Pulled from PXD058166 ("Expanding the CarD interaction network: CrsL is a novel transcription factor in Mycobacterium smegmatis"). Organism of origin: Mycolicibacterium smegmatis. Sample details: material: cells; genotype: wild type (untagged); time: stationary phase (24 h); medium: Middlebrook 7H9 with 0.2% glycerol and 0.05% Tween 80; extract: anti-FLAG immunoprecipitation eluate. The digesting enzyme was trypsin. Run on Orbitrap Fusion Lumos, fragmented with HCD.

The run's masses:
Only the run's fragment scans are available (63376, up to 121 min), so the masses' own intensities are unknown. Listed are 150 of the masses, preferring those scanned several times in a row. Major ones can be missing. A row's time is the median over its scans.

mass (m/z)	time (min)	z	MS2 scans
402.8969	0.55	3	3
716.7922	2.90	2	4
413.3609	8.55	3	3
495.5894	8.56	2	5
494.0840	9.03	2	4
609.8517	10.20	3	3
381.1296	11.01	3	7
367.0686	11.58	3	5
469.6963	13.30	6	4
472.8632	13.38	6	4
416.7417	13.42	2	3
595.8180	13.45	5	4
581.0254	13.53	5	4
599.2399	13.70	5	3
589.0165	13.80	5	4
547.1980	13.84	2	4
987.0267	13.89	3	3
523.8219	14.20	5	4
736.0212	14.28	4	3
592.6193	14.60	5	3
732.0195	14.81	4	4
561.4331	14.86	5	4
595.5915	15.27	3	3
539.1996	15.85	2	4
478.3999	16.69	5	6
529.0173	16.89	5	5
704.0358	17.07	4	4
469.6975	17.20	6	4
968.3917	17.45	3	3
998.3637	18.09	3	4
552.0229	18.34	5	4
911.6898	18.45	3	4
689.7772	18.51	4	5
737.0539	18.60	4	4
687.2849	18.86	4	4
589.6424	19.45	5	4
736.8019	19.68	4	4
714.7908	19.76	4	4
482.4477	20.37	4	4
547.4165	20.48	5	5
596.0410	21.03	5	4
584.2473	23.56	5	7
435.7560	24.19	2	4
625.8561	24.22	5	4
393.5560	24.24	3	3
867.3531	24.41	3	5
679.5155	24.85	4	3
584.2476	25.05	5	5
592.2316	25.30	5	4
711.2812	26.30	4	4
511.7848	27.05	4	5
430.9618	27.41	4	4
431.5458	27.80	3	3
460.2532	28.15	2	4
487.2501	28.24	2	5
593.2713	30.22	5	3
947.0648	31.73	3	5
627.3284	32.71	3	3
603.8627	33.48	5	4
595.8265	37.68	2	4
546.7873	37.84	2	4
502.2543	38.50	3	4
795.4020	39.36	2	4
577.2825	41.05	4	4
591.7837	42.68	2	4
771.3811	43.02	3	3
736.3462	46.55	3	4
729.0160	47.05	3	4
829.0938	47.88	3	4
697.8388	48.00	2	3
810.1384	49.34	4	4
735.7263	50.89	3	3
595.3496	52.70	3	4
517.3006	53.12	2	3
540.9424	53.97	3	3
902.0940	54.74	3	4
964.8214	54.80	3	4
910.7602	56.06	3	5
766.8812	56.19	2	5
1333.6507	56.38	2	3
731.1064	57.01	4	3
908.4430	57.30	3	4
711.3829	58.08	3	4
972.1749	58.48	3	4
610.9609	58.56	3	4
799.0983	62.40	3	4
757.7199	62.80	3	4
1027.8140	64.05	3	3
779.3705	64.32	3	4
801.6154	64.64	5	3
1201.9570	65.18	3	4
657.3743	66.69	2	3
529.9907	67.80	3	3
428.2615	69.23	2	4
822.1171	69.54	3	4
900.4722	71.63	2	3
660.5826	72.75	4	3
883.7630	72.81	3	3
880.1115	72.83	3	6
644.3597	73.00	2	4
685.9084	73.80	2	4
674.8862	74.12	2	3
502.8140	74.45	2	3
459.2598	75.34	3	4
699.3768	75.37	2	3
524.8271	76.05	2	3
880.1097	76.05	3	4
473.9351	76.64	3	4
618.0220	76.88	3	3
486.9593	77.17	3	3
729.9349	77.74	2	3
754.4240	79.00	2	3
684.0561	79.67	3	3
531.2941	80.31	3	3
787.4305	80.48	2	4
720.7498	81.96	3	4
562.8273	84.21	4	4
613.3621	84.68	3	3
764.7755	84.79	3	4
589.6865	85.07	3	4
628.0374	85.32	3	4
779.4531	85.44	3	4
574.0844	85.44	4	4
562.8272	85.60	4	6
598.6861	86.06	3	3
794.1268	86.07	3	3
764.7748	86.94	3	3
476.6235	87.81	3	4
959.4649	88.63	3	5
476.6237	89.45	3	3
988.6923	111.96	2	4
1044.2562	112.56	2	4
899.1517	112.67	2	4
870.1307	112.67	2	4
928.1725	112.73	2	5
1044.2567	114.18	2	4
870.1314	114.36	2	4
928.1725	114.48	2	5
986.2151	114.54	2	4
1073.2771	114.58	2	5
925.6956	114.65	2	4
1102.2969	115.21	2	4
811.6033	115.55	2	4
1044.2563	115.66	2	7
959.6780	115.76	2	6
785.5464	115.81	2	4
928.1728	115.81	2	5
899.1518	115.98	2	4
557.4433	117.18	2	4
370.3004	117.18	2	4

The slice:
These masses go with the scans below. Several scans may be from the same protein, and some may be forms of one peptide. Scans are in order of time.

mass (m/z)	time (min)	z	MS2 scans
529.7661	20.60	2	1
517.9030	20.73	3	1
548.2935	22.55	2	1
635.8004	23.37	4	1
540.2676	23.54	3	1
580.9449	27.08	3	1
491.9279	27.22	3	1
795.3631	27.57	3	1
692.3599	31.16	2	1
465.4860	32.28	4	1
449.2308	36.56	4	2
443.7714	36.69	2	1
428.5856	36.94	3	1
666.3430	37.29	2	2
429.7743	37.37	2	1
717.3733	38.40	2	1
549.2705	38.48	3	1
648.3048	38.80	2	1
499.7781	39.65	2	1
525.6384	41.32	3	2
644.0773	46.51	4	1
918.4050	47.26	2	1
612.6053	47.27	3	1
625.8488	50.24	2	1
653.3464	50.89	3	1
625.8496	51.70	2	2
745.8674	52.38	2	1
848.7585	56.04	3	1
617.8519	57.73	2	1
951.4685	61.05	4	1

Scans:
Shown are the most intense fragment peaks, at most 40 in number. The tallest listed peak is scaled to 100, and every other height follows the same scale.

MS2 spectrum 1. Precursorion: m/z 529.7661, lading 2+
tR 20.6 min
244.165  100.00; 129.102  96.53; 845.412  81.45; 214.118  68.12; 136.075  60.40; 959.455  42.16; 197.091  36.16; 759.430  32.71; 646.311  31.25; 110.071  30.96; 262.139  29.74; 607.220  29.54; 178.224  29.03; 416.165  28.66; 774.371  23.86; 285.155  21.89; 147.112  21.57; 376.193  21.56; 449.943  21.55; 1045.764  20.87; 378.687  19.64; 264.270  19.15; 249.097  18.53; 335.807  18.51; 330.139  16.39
Match: VNAQESWPK, 0.99
Protein: Chromosomal replication initiator protein DnaA (dnaA, A0R7K1)
Fragment annotation:
y1-H2O 129.102
y1 147.112
b2-NH3 197.091
b2 214.118
y2 244.165
b3 285.155
y6-H2O^2+ 378.687
y5 646.311
y6 774.371
y7 845.412
y8 959.455

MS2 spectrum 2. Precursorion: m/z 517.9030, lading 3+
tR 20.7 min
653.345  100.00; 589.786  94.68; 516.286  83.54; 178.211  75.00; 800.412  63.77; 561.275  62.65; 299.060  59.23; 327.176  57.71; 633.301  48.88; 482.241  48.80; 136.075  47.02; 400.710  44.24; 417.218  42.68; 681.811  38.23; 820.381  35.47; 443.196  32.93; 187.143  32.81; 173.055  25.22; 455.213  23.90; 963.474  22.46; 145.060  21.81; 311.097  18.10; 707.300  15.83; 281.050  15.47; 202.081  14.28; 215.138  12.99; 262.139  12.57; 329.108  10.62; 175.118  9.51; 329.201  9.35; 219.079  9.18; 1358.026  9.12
Match: GDNSGSAYFHVNQR, 0.99
Protein: Glucose-methanol-choline oxidoreductase:FAD dependentoxidoreductase:GMC oxidoreductase (MSMEI_3295, I7FM11)
Fragment annotation:
Y immonium 136.075
a2 145.060
b2 173.055
y1 175.118
NS internal 202.081
y5^2+ 327.176
y6^2+ 400.710
y3 417.218
y7^2+ 482.241
y4 516.286
y9^2+ 561.275
y10^2+ 589.786
y11^2+ 633.301
y5 653.345
y12-NH3^2+ 681.811
y6 800.412
y7 963.474

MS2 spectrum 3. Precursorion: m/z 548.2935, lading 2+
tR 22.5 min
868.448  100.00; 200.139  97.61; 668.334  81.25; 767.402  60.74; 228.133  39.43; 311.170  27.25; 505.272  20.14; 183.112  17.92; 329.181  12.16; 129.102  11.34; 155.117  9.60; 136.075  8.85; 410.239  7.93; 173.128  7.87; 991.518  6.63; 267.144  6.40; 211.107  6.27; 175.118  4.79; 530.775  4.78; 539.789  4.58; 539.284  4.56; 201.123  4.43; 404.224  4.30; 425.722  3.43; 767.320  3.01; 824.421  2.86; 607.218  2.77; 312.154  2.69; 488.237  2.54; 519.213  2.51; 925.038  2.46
Match: NLTVYTQTR, 0.99
Protein: Glucose-methanol-choline oxidoreductase:FAD dependentoxidoreductase:GMC oxidoreductase (MSMEI_3295, I7FM11)
Fragment annotation:
Y immonium 136.075
TV-CO internal 173.128
y1 175.118
TV-H2O internal 183.112
a2 200.139
TV internal 201.123
b2-NH3 211.107
b2 228.133
b3-H2O 311.170
b3-NH3 312.154
b3 329.181
y3 404.224
b4-H2O 410.239
y7-H2O^2+ 425.722
y4 505.272
p-H2O^2+ 539.284
p-H2O^2+ isotope 539.789
y5 668.334
y6 767.402
y7 868.448

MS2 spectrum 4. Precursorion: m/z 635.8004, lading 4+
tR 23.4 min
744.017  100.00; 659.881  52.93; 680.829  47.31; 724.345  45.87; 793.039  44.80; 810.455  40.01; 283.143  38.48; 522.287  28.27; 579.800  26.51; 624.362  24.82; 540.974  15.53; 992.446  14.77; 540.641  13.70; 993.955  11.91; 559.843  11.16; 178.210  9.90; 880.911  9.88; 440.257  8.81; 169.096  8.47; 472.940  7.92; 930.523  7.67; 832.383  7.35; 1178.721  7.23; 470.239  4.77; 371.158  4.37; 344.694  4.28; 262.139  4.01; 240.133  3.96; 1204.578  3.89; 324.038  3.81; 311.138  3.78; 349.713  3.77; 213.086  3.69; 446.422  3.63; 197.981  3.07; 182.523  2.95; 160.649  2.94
Match: YFSRPEPDTSSDDSNAVNLNRR, 0.90
Protein: Chromosomal replication initiator protein DnaA (dnaA, A0R7K1)
Fragment annotation:
PD internal 213.086
a2 283.143
b2 311.138
y9^2+ 522.287
y10^2+ 579.800
y12^2+ 680.829
y13^2+ 724.345
y20^3+ 744.017
y21^3+ 793.039
y15^2+ 832.383
y16^2+ 880.911
b8 992.446
y18^2+ 993.955

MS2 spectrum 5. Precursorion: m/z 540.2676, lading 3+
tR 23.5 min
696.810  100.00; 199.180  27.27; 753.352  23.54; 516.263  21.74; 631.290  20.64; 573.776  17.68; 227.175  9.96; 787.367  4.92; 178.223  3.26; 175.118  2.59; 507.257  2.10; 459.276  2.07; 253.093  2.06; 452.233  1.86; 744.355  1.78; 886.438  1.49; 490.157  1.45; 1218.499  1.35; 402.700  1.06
Match: LLMDDQVSEEQRR, 0.99
Protein: Glucose-methanol-choline oxidoreductase:FAD dependentoxidoreductase:GMC oxidoreductase (MSMEI_3295, I7FM11)
Fragment annotation:
y1 175.118
a2 199.180
b2 227.175
y6^2+ 402.700
y7^2+ 452.233
y3 459.276
MDDQ internal 490.157
y8-H2O^2+ 507.257
y8^2+ 516.263
y9^2+ 573.776
y10^2+ 631.290
y11^2+ 696.810
y12^2+ 753.352
y6-NH3 787.367
y7-NH3 886.438

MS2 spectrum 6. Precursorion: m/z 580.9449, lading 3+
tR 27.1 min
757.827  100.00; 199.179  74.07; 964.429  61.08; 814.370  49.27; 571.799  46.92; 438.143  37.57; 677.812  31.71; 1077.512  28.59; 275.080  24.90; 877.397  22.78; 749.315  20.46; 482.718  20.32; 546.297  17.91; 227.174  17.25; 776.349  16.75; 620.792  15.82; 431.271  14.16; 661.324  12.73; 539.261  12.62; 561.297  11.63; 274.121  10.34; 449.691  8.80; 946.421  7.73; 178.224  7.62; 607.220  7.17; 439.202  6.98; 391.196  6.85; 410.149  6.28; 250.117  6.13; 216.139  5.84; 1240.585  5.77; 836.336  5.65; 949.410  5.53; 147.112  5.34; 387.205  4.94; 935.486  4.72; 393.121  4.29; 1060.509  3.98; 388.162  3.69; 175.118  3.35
Match: ILC(cam)NYLSTDDDRQK, 0.99
Protein: Glucose-methanol-choline oxidoreductase:FAD dependentoxidoreductase:GMC oxidoreductase (MSMEI_3295, I7FM11)
Fragment annotation:
y1 147.112
a2 199.179
y3^2+ 216.139
b2 227.174
LC(cam) internal 274.121
C(cam)N internal 275.080
b3 387.205
LC(cam)N internal 388.162
NYL internal 391.196
y3 431.271
C(cam)NY internal 438.143
y7^2+ 439.202
y8^2+ 482.718
y9^2+ 539.261
y4 546.297
y10^2+ 620.792
y5 661.324
y11^2+ 677.812
y12-NH3^2+ 749.315
y12^2+ 757.827
y6 776.349
y13^2+ 814.370
y7 877.397
y8-H2O 946.421
y8 964.429
y9 1077.512
y10 1240.585

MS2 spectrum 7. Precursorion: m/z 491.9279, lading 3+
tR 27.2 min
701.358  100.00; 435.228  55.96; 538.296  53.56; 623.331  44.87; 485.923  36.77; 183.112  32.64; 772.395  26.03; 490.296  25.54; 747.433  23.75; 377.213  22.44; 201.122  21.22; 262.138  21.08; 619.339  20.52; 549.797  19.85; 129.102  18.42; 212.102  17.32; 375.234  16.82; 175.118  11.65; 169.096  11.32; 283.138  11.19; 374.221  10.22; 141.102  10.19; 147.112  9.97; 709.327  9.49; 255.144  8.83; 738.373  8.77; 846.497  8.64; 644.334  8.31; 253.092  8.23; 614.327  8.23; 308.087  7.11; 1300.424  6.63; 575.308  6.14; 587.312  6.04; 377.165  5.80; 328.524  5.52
Match: EVFDHVKELTTR, 0.99
Protein: Chromosomal replication initiator protein DnaA (dnaA, A0R7K1)
Fragment annotation:
y1 175.118
a2 201.122
y6^2+ 374.221
y3 377.213
p-H2O^3+ 485.923
y4 490.296
y9^2+ 549.797
y10-H2O^2+ 614.327
y5 619.339
y10^2+ 623.331
b6-H2O 709.327
y6 747.433
y7 846.497
Apparently also in the isolation window: GGPAYYLSR, 2+, precursor 492.25. Ions: b3 212.102, b4 283.138, y3 375.234, y4 538.296, y5 701.358, y6 772.395

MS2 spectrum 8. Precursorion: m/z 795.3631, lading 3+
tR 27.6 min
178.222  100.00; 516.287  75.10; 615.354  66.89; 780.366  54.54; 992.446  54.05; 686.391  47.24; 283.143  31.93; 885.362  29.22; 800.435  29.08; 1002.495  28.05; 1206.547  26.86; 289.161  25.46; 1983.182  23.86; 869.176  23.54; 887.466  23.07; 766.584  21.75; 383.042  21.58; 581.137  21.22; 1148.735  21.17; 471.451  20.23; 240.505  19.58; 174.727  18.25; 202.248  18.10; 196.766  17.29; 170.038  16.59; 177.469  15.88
Match: YFSRPEPDTSSDDSNAVNLNR, 0.90
Protein: Chromosomal replication initiator protein DnaA (dnaA, A0R7K1)
Fragment annotation:
a2 283.143
y2 289.161
y4 516.287
y5 615.354
y6 686.391
b6 780.366
y7 800.435
b16^2+ 885.362
y8 887.466
b8 992.446
y9 1002.495

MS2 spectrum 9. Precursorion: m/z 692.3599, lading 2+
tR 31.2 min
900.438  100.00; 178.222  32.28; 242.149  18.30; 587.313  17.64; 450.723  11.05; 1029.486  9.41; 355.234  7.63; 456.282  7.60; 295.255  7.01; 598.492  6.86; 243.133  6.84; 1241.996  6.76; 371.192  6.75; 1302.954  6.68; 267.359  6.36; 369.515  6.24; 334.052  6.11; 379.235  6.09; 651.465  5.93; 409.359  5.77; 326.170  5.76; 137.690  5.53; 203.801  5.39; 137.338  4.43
Match: AGILEPSEPSEVR, 0.90
Protein: Transcriptional regulator, XRE family protein (MSMEG_0918, A0QQY3)
Fragment annotation:
b3 242.149
LE internal 243.133
b4 355.234
y8^2+ 450.723
y5 587.313
y8 900.438
y9 1029.486

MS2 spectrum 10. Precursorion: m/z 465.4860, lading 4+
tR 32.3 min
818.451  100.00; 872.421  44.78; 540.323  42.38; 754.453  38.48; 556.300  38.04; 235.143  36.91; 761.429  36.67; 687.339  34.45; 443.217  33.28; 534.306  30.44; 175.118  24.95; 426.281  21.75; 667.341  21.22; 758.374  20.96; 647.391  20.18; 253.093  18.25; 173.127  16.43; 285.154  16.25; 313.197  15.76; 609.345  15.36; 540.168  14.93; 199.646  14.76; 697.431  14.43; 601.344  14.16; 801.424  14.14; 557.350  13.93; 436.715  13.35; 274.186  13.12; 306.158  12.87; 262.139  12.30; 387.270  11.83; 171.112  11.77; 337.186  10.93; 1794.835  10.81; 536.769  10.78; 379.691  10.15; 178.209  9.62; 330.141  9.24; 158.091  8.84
Match: GRVIGGC(cam)SSINAMIHMR, 0.99
Protein: Glucose-methanol-choline oxidoreductase:FAD dependentoxidoreductase:GMC oxidoreductase (MSMEI_3295, I7FM11)
Fragment annotation:
y1-NH3 158.091
y1 175.118
y2 306.158
b3 313.197
y6^2+ 379.691
b4 426.281
y7^2+ 436.715
y3 443.217
y9^2+ 536.769
b6 540.323
y4 556.300
y5 687.339
y6 758.374
y7 872.421

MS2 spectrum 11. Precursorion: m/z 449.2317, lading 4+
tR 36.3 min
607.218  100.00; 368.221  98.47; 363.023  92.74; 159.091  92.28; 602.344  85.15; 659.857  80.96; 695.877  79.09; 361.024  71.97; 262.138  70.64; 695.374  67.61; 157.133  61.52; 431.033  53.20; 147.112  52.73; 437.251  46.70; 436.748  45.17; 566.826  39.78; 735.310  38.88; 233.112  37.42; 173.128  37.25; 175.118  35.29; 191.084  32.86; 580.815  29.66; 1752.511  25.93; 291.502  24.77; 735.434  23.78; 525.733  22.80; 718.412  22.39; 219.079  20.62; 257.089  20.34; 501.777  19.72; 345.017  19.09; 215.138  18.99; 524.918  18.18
Match: WSMADAFLHPVAHRR, 0.99
Protein: Glucose-methanol-choline oxidoreductase:FAD dependentoxidoreductase:GMC oxidoreductase (MSMEI_3295, I7FM11)
Fragment annotation:
W immonium 159.091
y1 175.118
y7^3+ 291.502
y6^2+ 368.221
y7^2+ 436.748
y7^2+ isotope 437.251
y9^2+ 566.826
y10^2+ 602.344
y11^2+ 659.857
y12^2+ 695.374
y12^2+ isotope 695.877
y6-NH3 718.412
y6 735.434

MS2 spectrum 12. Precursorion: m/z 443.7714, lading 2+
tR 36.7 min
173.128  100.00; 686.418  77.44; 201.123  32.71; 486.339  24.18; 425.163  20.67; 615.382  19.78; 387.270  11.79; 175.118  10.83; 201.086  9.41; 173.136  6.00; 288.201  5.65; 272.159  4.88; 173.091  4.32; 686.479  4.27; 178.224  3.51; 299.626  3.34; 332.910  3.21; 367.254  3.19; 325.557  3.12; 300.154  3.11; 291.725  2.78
Match: SLAEVVLR, 0.99
Protein: Chromosomal replication initiator protein DnaA (dnaA, A0R7K1)
Fragment annotation:
AE-CO internal 173.091
a2 173.128
y1 175.118
AE internal 201.086
b2 201.123
b3 272.159
y2 288.201
AEV internal 300.154
y3 387.270
y4 486.339
y5 615.382
y6 686.418

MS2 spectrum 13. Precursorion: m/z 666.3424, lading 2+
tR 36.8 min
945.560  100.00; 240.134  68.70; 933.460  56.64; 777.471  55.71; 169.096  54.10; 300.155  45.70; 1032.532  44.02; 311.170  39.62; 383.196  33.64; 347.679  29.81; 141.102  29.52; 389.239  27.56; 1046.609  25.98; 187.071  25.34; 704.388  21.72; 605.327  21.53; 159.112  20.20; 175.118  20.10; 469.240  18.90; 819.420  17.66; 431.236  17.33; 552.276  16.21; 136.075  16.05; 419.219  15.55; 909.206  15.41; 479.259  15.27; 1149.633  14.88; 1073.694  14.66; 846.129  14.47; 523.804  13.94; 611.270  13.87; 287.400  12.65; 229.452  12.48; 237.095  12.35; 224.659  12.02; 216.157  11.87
Match: DAIVNDVSITER, 0.99
Protein: Transcriptional regulator, XRE family protein (MSMEG_0918, A0QQY3)
Fragment annotation:
y1 175.118
b2 187.071
b3 300.155
y5 605.327
b6-NH3 611.270
y6 704.388
y7 819.420
y8 933.460
y9 1032.532

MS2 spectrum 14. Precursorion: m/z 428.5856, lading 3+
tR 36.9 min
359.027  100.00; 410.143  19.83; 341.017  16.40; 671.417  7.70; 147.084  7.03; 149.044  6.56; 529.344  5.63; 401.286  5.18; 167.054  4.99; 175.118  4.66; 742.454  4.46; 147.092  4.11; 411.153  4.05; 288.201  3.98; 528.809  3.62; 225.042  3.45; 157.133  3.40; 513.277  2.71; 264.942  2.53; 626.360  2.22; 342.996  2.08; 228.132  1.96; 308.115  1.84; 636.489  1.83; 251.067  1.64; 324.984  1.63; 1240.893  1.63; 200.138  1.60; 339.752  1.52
Match: NIRELEGALIR, 0.90
Protein: Chromosomal replication initiator protein DnaA (dnaA, A0R7K1)
Fragment annotation:
y1 175.118
a2 200.138
b2 228.132
y2 288.201
y3 401.286
b4 513.277
y9^2+ 528.809
y5 529.344
b5 626.360

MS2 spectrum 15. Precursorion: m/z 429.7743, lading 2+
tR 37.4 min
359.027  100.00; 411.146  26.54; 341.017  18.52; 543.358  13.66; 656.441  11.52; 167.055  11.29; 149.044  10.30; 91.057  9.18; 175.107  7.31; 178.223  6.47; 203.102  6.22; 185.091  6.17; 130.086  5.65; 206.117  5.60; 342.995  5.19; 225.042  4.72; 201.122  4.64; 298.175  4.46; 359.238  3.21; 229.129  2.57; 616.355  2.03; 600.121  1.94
Match: TTLLALAR, 0.90
Protein: Serine O-acetyltransferase (MSMEI_5786, I7GFW7)
Fragment annotation:
a2 175.107
b2-H2O 185.091
b2 203.102
y2-NH3 229.129
b3-H2O 298.175
y3 359.238
y5 543.358
y6 656.441

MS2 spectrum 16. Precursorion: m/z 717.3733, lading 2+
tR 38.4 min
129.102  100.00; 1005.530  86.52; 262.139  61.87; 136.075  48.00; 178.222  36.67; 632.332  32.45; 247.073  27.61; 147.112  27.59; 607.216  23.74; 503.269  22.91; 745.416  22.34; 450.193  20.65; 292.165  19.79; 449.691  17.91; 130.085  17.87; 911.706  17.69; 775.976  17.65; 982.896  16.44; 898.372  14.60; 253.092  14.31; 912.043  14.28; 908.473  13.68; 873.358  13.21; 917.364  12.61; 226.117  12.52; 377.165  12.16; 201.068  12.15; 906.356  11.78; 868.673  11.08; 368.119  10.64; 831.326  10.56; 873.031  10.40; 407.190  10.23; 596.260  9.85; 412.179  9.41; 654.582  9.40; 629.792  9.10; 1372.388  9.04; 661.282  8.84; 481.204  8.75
Match: AGVSNPYLSQIER, 0.90
Protein: Transcriptional regulator, XRE family protein (MSMEG_0918, A0QQY3)
Fragment annotation:
Y immonium 136.075
b5-NH3 412.179
y8^2+ 503.269
y5 632.332
y6 745.416
y7 908.473
y8 1005.530

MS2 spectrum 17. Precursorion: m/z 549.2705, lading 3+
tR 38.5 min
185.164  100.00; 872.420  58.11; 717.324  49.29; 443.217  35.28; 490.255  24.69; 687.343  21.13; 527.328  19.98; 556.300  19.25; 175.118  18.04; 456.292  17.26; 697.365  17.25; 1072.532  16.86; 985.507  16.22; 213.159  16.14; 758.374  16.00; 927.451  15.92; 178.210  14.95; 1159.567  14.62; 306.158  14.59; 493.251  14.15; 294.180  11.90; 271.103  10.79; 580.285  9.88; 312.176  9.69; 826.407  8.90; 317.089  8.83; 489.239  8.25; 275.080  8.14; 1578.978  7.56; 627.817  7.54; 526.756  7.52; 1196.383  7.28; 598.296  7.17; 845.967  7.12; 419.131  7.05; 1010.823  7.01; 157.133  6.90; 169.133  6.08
Relative to scan 10, this peptide measures about 213.13 Da lighter. Recurring here: that scan's y1, y2, y3, y4, y5, y6 and y7. Moved by the same mass: scan 10's b4 to 213.159 (b2 here).
Match: VIGGC(cam)SSINAMIHMR, 0.99
Protein: Glucose-methanol-choline oxidoreductase:FAD dependentoxidoreductase:GMC oxidoreductase (MSMEI_3295, I7FM11)
Fragment annotation:
y1 175.118
a2 185.164
b2 213.159
GGC(cam) internal 275.080
y2 306.158
y3 443.217
y8^2+ 493.251
y4 556.300
y10^2+ 580.285
y5 687.343
y13^2+ 717.324
y6 758.374
y7 872.420
y8 985.507
y9 1072.532
y10 1159.567

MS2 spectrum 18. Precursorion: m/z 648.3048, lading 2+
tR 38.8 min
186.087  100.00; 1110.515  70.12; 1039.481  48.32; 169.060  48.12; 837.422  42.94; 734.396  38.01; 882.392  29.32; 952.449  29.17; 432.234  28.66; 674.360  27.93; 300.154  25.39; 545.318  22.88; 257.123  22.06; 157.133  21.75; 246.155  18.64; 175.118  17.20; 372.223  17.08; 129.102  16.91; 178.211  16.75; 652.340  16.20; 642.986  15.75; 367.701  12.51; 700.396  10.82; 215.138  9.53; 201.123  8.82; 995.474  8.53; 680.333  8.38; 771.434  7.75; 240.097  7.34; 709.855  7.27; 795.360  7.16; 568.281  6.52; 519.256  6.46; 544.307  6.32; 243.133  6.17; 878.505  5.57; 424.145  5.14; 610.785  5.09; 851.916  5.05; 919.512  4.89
Match: GQASDYELWAR, 0.99
Protein: Glucose-methanol-choline oxidoreductase:FAD dependentoxidoreductase:GMC oxidoreductase (MSMEI_3295, I7FM11)
Fragment annotation:
b2-NH3 169.060
y1 175.118
b2 186.087
EL-CO internal 215.138
b3-NH3 240.097
EL internal 243.133
y2 246.155
b3 257.123
y3 432.234
y4 545.318
y10-H2O^2+ 610.785
y5 674.360
y6 837.422
y7 952.449
y8 1039.481
y9 1110.515
Apparently also in the isolation window: ALDISDYDQVR, 2+, precursor 647.82. Ions: b3 300.154, y5 680.333, y6 795.360, y7 882.392, y8 995.474

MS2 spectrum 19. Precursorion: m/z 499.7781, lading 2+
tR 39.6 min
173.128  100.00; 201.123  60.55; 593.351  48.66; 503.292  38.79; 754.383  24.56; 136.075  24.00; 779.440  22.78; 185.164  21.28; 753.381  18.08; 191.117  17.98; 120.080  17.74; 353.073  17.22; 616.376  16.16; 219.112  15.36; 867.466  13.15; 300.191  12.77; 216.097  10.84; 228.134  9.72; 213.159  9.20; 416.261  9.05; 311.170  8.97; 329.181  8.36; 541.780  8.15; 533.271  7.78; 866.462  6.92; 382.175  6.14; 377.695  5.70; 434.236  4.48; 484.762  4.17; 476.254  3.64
Match: FAYLSGALR selected as M+1, 0.99
Protein: Serine O-acetyltransferase (MSMEI_5786, I7GFW7)
Fragment annotation:
F immonium 120.080
Y immonium 136.075
a2 191.117
SGA internal 216.097
b2 219.112
LSGA internal 329.181
b3 382.175
y4 416.261
y5 503.292
y6 616.376
y7 779.440

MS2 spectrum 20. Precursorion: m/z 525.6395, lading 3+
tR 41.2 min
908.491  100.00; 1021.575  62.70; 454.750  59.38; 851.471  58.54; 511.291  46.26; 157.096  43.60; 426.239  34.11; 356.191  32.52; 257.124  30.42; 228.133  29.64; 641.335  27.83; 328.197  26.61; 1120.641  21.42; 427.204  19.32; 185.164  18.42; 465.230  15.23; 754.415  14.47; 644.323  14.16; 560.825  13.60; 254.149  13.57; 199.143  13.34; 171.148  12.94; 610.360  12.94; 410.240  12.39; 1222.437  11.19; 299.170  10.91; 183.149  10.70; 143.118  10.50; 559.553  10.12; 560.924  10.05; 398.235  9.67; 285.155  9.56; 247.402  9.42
Match: VGAGAVVIGPITLHDR, 0.99
Protein: Serine O-acetyltransferase (MSMEI_5786, I7GFW7)
Fragment annotation:
b2 157.096
VV-CO internal 171.148
VV internal 199.143
b3 228.133
GAGA internal 257.124
b4 285.155
AGAV internal 299.170
a5 328.197
b5 356.191
y7^2+ 426.239
y3 427.204
y8^2+ 454.750
y9^2+ 511.291
y10^2+ 560.825
y11^2+ 610.360
y5 641.335
y6 754.415
y7 851.471
y8 908.491
y9 1021.575
y10 1120.641

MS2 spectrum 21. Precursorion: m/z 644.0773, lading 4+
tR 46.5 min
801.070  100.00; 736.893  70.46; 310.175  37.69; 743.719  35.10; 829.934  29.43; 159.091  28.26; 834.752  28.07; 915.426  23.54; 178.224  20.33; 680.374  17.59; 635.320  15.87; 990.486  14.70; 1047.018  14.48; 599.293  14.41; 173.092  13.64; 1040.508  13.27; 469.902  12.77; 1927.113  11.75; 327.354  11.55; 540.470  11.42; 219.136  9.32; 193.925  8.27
Match: ATGDDRWLWGGPDRPGQTLAIYK, 0.90
Protein: Glucose-methanol-choline oxidoreductase:FAD dependentoxidoreductase:GMC oxidoreductase (MSMEI_3295, I7FM11)
Fragment annotation:
W immonium 159.091
b2 173.092
y2 310.175
y14^2+ 736.893
y19^3+ 743.719
y21^3+ 801.070
y15^2+ 829.934
y22^3+ 834.752
b8 915.426
b19^2+ 1040.508

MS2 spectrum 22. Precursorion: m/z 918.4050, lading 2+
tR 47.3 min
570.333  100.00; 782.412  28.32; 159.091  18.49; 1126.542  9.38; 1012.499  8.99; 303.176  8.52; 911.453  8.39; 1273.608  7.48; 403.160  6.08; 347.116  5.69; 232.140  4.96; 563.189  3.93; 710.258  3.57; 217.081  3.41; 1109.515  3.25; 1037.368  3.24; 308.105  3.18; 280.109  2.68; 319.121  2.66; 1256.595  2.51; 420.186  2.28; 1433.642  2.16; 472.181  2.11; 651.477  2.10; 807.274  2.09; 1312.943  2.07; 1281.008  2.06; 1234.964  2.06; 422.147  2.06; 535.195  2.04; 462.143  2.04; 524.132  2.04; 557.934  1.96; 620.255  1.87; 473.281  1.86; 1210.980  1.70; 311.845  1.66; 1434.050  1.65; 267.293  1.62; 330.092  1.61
Match: TDWC(cam)FNTEPDPGLAGR, 0.99
Protein: Glucose-methanol-choline oxidoreductase:FAD dependentoxidoreductase:GMC oxidoreductase (MSMEI_3295, I7FM11)
Fragment annotation:
W immonium 159.091
b2 217.081
y2 232.140
C(cam)F-CO internal 280.109
y3 303.176
C(cam)F internal 308.105
WC(cam)-CO internal 319.121
WC(cam) internal 347.116
b3 403.160
C(cam)FN internal 422.147
DWC(cam) internal 462.143
y5 473.281
a4 535.195
b4 563.189
y6 570.333
b5 710.258
y8 782.412
b6-NH3 807.274
y9 911.453
y10 1012.499
b8-NH3 1037.368
y11-NH3 1109.515
y11 1126.542
y12-NH3 1256.595
y12 1273.608
y13 1433.642

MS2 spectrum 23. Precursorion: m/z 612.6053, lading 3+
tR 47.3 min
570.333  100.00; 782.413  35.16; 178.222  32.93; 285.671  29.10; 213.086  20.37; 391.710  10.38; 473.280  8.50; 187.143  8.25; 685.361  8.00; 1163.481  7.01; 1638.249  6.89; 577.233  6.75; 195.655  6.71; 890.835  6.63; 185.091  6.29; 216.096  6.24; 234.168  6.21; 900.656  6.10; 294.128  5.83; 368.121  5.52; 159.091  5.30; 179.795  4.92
Same neutral mass as scan 22, in a different charge state and at about the same time. Recurring here: that scan's y5, y6 and y8.
Match: TDWC(cam)FNTEPDPGLAGR, 0.90
Protein: Glucose-methanol-choline oxidoreductase:FAD dependentoxidoreductase:GMC oxidoreductase (MSMEI_3295, I7FM11)
Fragment annotation:
W immonium 159.091
PD-CO internal 185.091
PD internal 213.086
NT internal 216.096
y6^2+ 285.671
y8^2+ 391.710
y5 473.280
y6 570.333
y7 685.361
y8 782.413

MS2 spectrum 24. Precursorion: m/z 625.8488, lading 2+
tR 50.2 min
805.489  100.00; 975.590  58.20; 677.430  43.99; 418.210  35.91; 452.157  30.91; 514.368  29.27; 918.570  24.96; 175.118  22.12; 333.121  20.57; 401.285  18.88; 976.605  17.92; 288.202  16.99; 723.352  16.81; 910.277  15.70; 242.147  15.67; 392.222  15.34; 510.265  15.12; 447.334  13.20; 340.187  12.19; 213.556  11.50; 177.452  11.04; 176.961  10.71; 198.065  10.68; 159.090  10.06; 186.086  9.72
Match: AGM(ox)GIQYLLLR, 0.99
Protein: Glucose-methanol-choline oxidoreductase:FAD dependentoxidoreductase:GMC oxidoreductase (MSMEI_3295, I7FM11)
Fragment annotation:
y1 175.118
IQ internal 242.147
y2 288.202
b4 333.121
y3 401.285
b6-CH4SO 510.265
y4 514.368
y5 677.430
y6 805.489
y7 918.570
y8 975.590

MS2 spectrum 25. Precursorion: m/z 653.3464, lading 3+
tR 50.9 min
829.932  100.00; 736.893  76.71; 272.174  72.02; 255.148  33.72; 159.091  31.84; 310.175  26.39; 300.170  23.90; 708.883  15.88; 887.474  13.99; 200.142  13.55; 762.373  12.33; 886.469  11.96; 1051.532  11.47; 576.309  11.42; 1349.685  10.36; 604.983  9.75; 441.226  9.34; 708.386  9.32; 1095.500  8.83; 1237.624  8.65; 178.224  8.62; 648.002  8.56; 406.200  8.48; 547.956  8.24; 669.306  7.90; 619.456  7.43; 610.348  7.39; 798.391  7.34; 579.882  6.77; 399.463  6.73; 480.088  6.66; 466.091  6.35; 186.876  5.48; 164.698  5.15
Relative to scan 21, the neutral mass is about 615.26 Da lighter. The peaks in common include scan 21's y2, y14^2+ and y15^2+. Shifted by that mass: that scan's b8 to 300.170 (b2 here).
Match: WLWGGPDRPGQTLAIYK, 0.90
Protein: Glucose-methanol-choline oxidoreductase:FAD dependentoxidoreductase:GMC oxidoreductase (MSMEI_3295, I7FM11)
Fragment annotation:
W immonium 159.091
a2 272.174
b2 300.170
y2 310.175
y13^2+ 708.386
y13^2+ isotope 708.883
y14^2+ 736.893
y15^2+ 829.932
y16^2+ 886.469

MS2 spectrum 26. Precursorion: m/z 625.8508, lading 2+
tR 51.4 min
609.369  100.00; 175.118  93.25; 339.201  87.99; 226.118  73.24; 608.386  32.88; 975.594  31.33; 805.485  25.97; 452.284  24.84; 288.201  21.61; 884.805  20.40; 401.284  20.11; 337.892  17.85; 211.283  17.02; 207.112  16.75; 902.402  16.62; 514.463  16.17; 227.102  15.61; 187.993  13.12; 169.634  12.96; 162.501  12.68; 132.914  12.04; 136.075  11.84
Same precursor as scan 24. Shared peaks include scan 24's y1, y2, y3, y6 and y8.
Match: AGM(ox)GIQYLLLR, 0.99
Protein: Glucose-methanol-choline oxidoreductase:FAD dependentoxidoreductase:GMC oxidoreductase (MSMEI_3295, I7FM11)
Fragment annotation:
Y immonium 136.075
y1 175.118
y2 288.201
y3 401.284
y6 805.485
y8 975.594

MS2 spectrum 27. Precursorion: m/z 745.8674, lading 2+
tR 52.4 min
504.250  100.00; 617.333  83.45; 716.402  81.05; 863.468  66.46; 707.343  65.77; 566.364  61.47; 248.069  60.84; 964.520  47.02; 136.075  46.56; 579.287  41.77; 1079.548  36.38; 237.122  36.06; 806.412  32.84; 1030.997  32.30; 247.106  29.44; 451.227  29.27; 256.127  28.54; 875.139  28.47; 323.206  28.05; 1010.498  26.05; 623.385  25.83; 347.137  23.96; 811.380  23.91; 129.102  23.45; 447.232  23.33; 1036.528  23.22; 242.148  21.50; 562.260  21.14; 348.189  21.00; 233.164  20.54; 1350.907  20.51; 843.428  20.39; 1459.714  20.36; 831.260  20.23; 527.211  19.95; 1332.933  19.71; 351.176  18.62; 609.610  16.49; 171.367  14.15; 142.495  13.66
Match: YTFDTFVIGASNR, 0.99
Protein: Chromosomal replication initiator protein DnaA (dnaA, A0R7K1)
Fragment annotation:
Y immonium 136.075
a2 237.122
IGA internal 242.148
b2-H2O 247.106
TFV internal 348.189
y4 447.232
y5 504.250
b4 527.211
y6 617.333
y7 716.402
y8 863.468
y9 964.520
y10 1079.548
Apparently also in the isolation window: SC(cam)VVINHVTPGKPNVDVEDLVQQFER, 4+, precursor 745.63. Ions: b2 248.069, b3 347.137, y3 451.227, y4 579.287, y5 707.343, y6 806.412, b9 1010.498

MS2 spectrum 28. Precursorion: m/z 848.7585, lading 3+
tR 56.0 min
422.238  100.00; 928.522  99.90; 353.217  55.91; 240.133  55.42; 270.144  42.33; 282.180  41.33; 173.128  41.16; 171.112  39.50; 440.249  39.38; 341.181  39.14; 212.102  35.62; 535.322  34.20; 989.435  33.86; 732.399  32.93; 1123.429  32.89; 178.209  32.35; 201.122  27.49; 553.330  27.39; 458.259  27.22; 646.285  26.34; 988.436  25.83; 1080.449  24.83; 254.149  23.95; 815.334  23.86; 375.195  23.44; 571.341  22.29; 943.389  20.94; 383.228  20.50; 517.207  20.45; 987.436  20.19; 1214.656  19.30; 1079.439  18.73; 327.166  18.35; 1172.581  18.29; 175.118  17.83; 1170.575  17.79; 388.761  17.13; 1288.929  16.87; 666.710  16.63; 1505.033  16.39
Match: VADASAMPNITSGNTNAPVMLIAER selected as M+1, 0.90
Protein: Glucose-methanol-choline oxidoreductase:FAD dependentoxidoreductase:GMC oxidoreductase (MSMEI_3295, I7FM11)
Fragment annotation:
b2 171.112
y1 175.118
y3 375.195
b7 646.285
y6 732.399
y8 928.522
y11 1214.656

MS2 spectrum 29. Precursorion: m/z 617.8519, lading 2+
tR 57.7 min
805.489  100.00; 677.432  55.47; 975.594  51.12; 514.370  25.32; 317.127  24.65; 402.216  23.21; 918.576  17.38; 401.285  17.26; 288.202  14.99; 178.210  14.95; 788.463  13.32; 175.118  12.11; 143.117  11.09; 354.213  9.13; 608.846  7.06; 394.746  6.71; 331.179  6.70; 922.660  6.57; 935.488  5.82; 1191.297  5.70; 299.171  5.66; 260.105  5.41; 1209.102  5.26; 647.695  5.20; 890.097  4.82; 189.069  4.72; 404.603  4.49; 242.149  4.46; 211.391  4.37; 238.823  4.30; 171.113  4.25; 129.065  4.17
Compared with scan 24, this peptide measures about 15.99 Da lighter. Shared peaks include that scan's y1, y2, y3, y4, y5, y6, y7 and y8. Moved by the same mass: scan 24's b4 to 317.127.
Match: AGMGIQYLLLR, 0.99
Protein: Glucose-methanol-choline oxidoreductase:FAD dependentoxidoreductase:GMC oxidoreductase (MSMEI_3295, I7FM11)
Fragment annotation:
b2 129.065
GI-CO internal 143.117
GI internal 171.113
y1 175.118
GM internal 189.069
IQ internal 242.149
b3 260.105
y2 288.202
GIQ internal 299.171
b4 317.127
y3 401.285
y4 514.370
p-H2O^2+ 608.846
y5 677.432
y6-NH3 788.463
y6 805.489
y7 918.576
y8 975.594

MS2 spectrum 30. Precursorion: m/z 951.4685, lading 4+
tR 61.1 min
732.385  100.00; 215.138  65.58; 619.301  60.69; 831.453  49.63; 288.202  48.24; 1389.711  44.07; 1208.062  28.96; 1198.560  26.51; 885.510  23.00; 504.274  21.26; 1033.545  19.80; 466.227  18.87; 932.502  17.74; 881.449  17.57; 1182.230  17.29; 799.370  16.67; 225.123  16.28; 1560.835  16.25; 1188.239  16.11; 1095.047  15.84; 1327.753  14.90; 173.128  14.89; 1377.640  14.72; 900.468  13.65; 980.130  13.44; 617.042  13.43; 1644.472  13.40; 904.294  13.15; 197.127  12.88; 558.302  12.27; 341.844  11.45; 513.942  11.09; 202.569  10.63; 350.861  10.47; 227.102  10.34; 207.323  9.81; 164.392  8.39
Match: ELGTTIFHPVGTC(cam)AMGAFDTHGLPTSATTVLDTDLR, 0.60
Protein: Glucose-methanol-choline oxidoreductase:FAD dependentoxidoreductase:GMC oxidoreductase (MSMEI_3295, I7FM11), if the peptide is right
Fragment annotation:
PV internal 197.127
a2 215.138
b2-H2O 225.123
y2 288.202
y4 504.274
y5 619.301
y6 732.385
b15-H2O^2+ 799.370
y7 831.453
b8-H2O 881.449
y8 932.502
y9 1033.545
b23-H2O^2+ 1198.560
y13 1389.711

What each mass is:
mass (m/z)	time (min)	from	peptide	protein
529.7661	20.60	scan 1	VNAQESWPK	dnaA
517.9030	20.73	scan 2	GDNSGSAYFHVNQR	Glucose-methanol-choline oxidoreductase:FAD dependentoxidoreductase:GMC oxidoreductase (I7FM11)
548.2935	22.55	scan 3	NLTVYTQTR	Glucose-methanol-choline oxidoreductase:FAD dependentoxidoreductase:GMC oxidoreductase (I7FM11)
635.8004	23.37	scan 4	YFSRPEPDTSSDDSNAVNLNRR	dnaA
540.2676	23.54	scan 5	LLMDDQVSEEQRR	Glucose-methanol-choline oxidoreductase:FAD dependentoxidoreductase:GMC oxidoreductase (I7FM11)
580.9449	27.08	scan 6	ILC(cam)NYLSTDDDRQK	Glucose-methanol-choline oxidoreductase:FAD dependentoxidoreductase:GMC oxidoreductase (I7FM11)
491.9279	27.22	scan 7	EVFDHVKELTTR	dnaA
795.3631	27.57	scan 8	YFSRPEPDTSSDDSNAVNLNR	dnaA
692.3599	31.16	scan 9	AGILEPSEPSEVR	Transcriptional regulator, XRE family protein (A0QQY3)
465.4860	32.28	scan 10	GRVIGGC(cam)SSINAMIHMR	Glucose-methanol-choline oxidoreductase:FAD dependentoxidoreductase:GMC oxidoreductase (I7FM11)
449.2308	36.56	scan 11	WSMADAFLHPVAHRR	Glucose-methanol-choline oxidoreductase:FAD dependentoxidoreductase:GMC oxidoreductase (I7FM11)
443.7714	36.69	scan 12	SLAEVVLR	dnaA
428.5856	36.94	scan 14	NIRELEGALIR	dnaA
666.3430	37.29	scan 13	DAIVNDVSITER	Transcriptional regulator, XRE family protein (A0QQY3)
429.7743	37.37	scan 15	TTLLALAR	Serine O-acetyltransferase (I7GFW7)
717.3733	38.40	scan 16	AGVSNPYLSQIER	Transcriptional regulator, XRE family protein (A0QQY3)
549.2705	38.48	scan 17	VIGGC(cam)SSINAMIHMR	Glucose-methanol-choline oxidoreductase:FAD dependentoxidoreductase:GMC oxidoreductase (I7FM11)
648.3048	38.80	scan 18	GQASDYELWAR	Glucose-methanol-choline oxidoreductase:FAD dependentoxidoreductase:GMC oxidoreductase (I7FM11)
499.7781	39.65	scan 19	FAYLSGALR selected as M+1	Serine O-acetyltransferase (I7GFW7)
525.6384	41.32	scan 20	VGAGAVVIGPITLHDR	Serine O-acetyltransferase (I7GFW7)
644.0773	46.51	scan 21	ATGDDRWLWGGPDRPGQTLAIYK	Glucose-methanol-choline oxidoreductase:FAD dependentoxidoreductase:GMC oxidoreductase (I7FM11)
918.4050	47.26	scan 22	TDWC(cam)FNTEPDPGLAGR	Glucose-methanol-choline oxidoreductase:FAD dependentoxidoreductase:GMC oxidoreductase (I7FM11)
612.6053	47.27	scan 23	TDWC(cam)FNTEPDPGLAGR	Glucose-methanol-choline oxidoreductase:FAD dependentoxidoreductase:GMC oxidoreductase (I7FM11)
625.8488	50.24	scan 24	AGM(ox)GIQYLLLR	Glucose-methanol-choline oxidoreductase:FAD dependentoxidoreductase:GMC oxidoreductase (I7FM11)
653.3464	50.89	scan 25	WLWGGPDRPGQTLAIYK	Glucose-methanol-choline oxidoreductase:FAD dependentoxidoreductase:GMC oxidoreductase (I7FM11)
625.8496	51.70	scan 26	AGM(ox)GIQYLLLR	Glucose-methanol-choline oxidoreductase:FAD dependentoxidoreductase:GMC oxidoreductase (I7FM11)
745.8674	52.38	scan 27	YTFDTFVIGASNR	dnaA
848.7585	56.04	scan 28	VADASAMPNITSGNTNAPVMLIAER selected as M+1	Glucose-methanol-choline oxidoreductase:FAD dependentoxidoreductase:GMC oxidoreductase (I7FM11)
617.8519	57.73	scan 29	AGMGIQYLLLR	Glucose-methanol-choline oxidoreductase:FAD dependentoxidoreductase:GMC oxidoreductase (I7FM11)
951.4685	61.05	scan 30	ELGTTIFHPVGTC(cam)AMGAFDTHGLPTSATTVLDTDLR (uncertain)	Glucose-methanol-choline oxidoreductase:FAD dependentoxidoreductase:GMC oxidoreductase (I7FM11), if the peptide is right

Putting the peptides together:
- Scans 1, 4, 7, 8, 12, 14 and 27: 7 peptides of Chromosomal replication initiator protein DnaA (dnaA, A0R7K1). These scans cover residues 138-181, 365-375, 390-397 and 486-497 of its 504 residues.
- Scans 2, 3, 5, 6, 10, 11, 17, 18, 21, 22, 23, 24, 25, 26, 28 and 29: 13 peptides of Glucose-methanol-choline oxidoreductase:FAD dependentoxidoreductase:GMC oxidoreductase (MSMEI_3295, I7FM11). These scans cover residues 59-74, 81-131, 183-196, 201-224, 228-240, 341-351, 427-440 and 527-551 of its 558 residues. Scan 30 may belong here too.
- Scans 9, 13 and 16: 3 peptides of Transcriptional regulator, XRE family protein (MSMEG_0918, A0QQY3). These scans cover residues 40-52 and 80-104 of its 142 residues.
- Scans 15, 19 and 20: 3 peptides of Serine O-acetyltransferase (MSMEI_5786, I7GFW7). These scans cover residues 29-36, 80-88 and 173-188 of its 225 residues.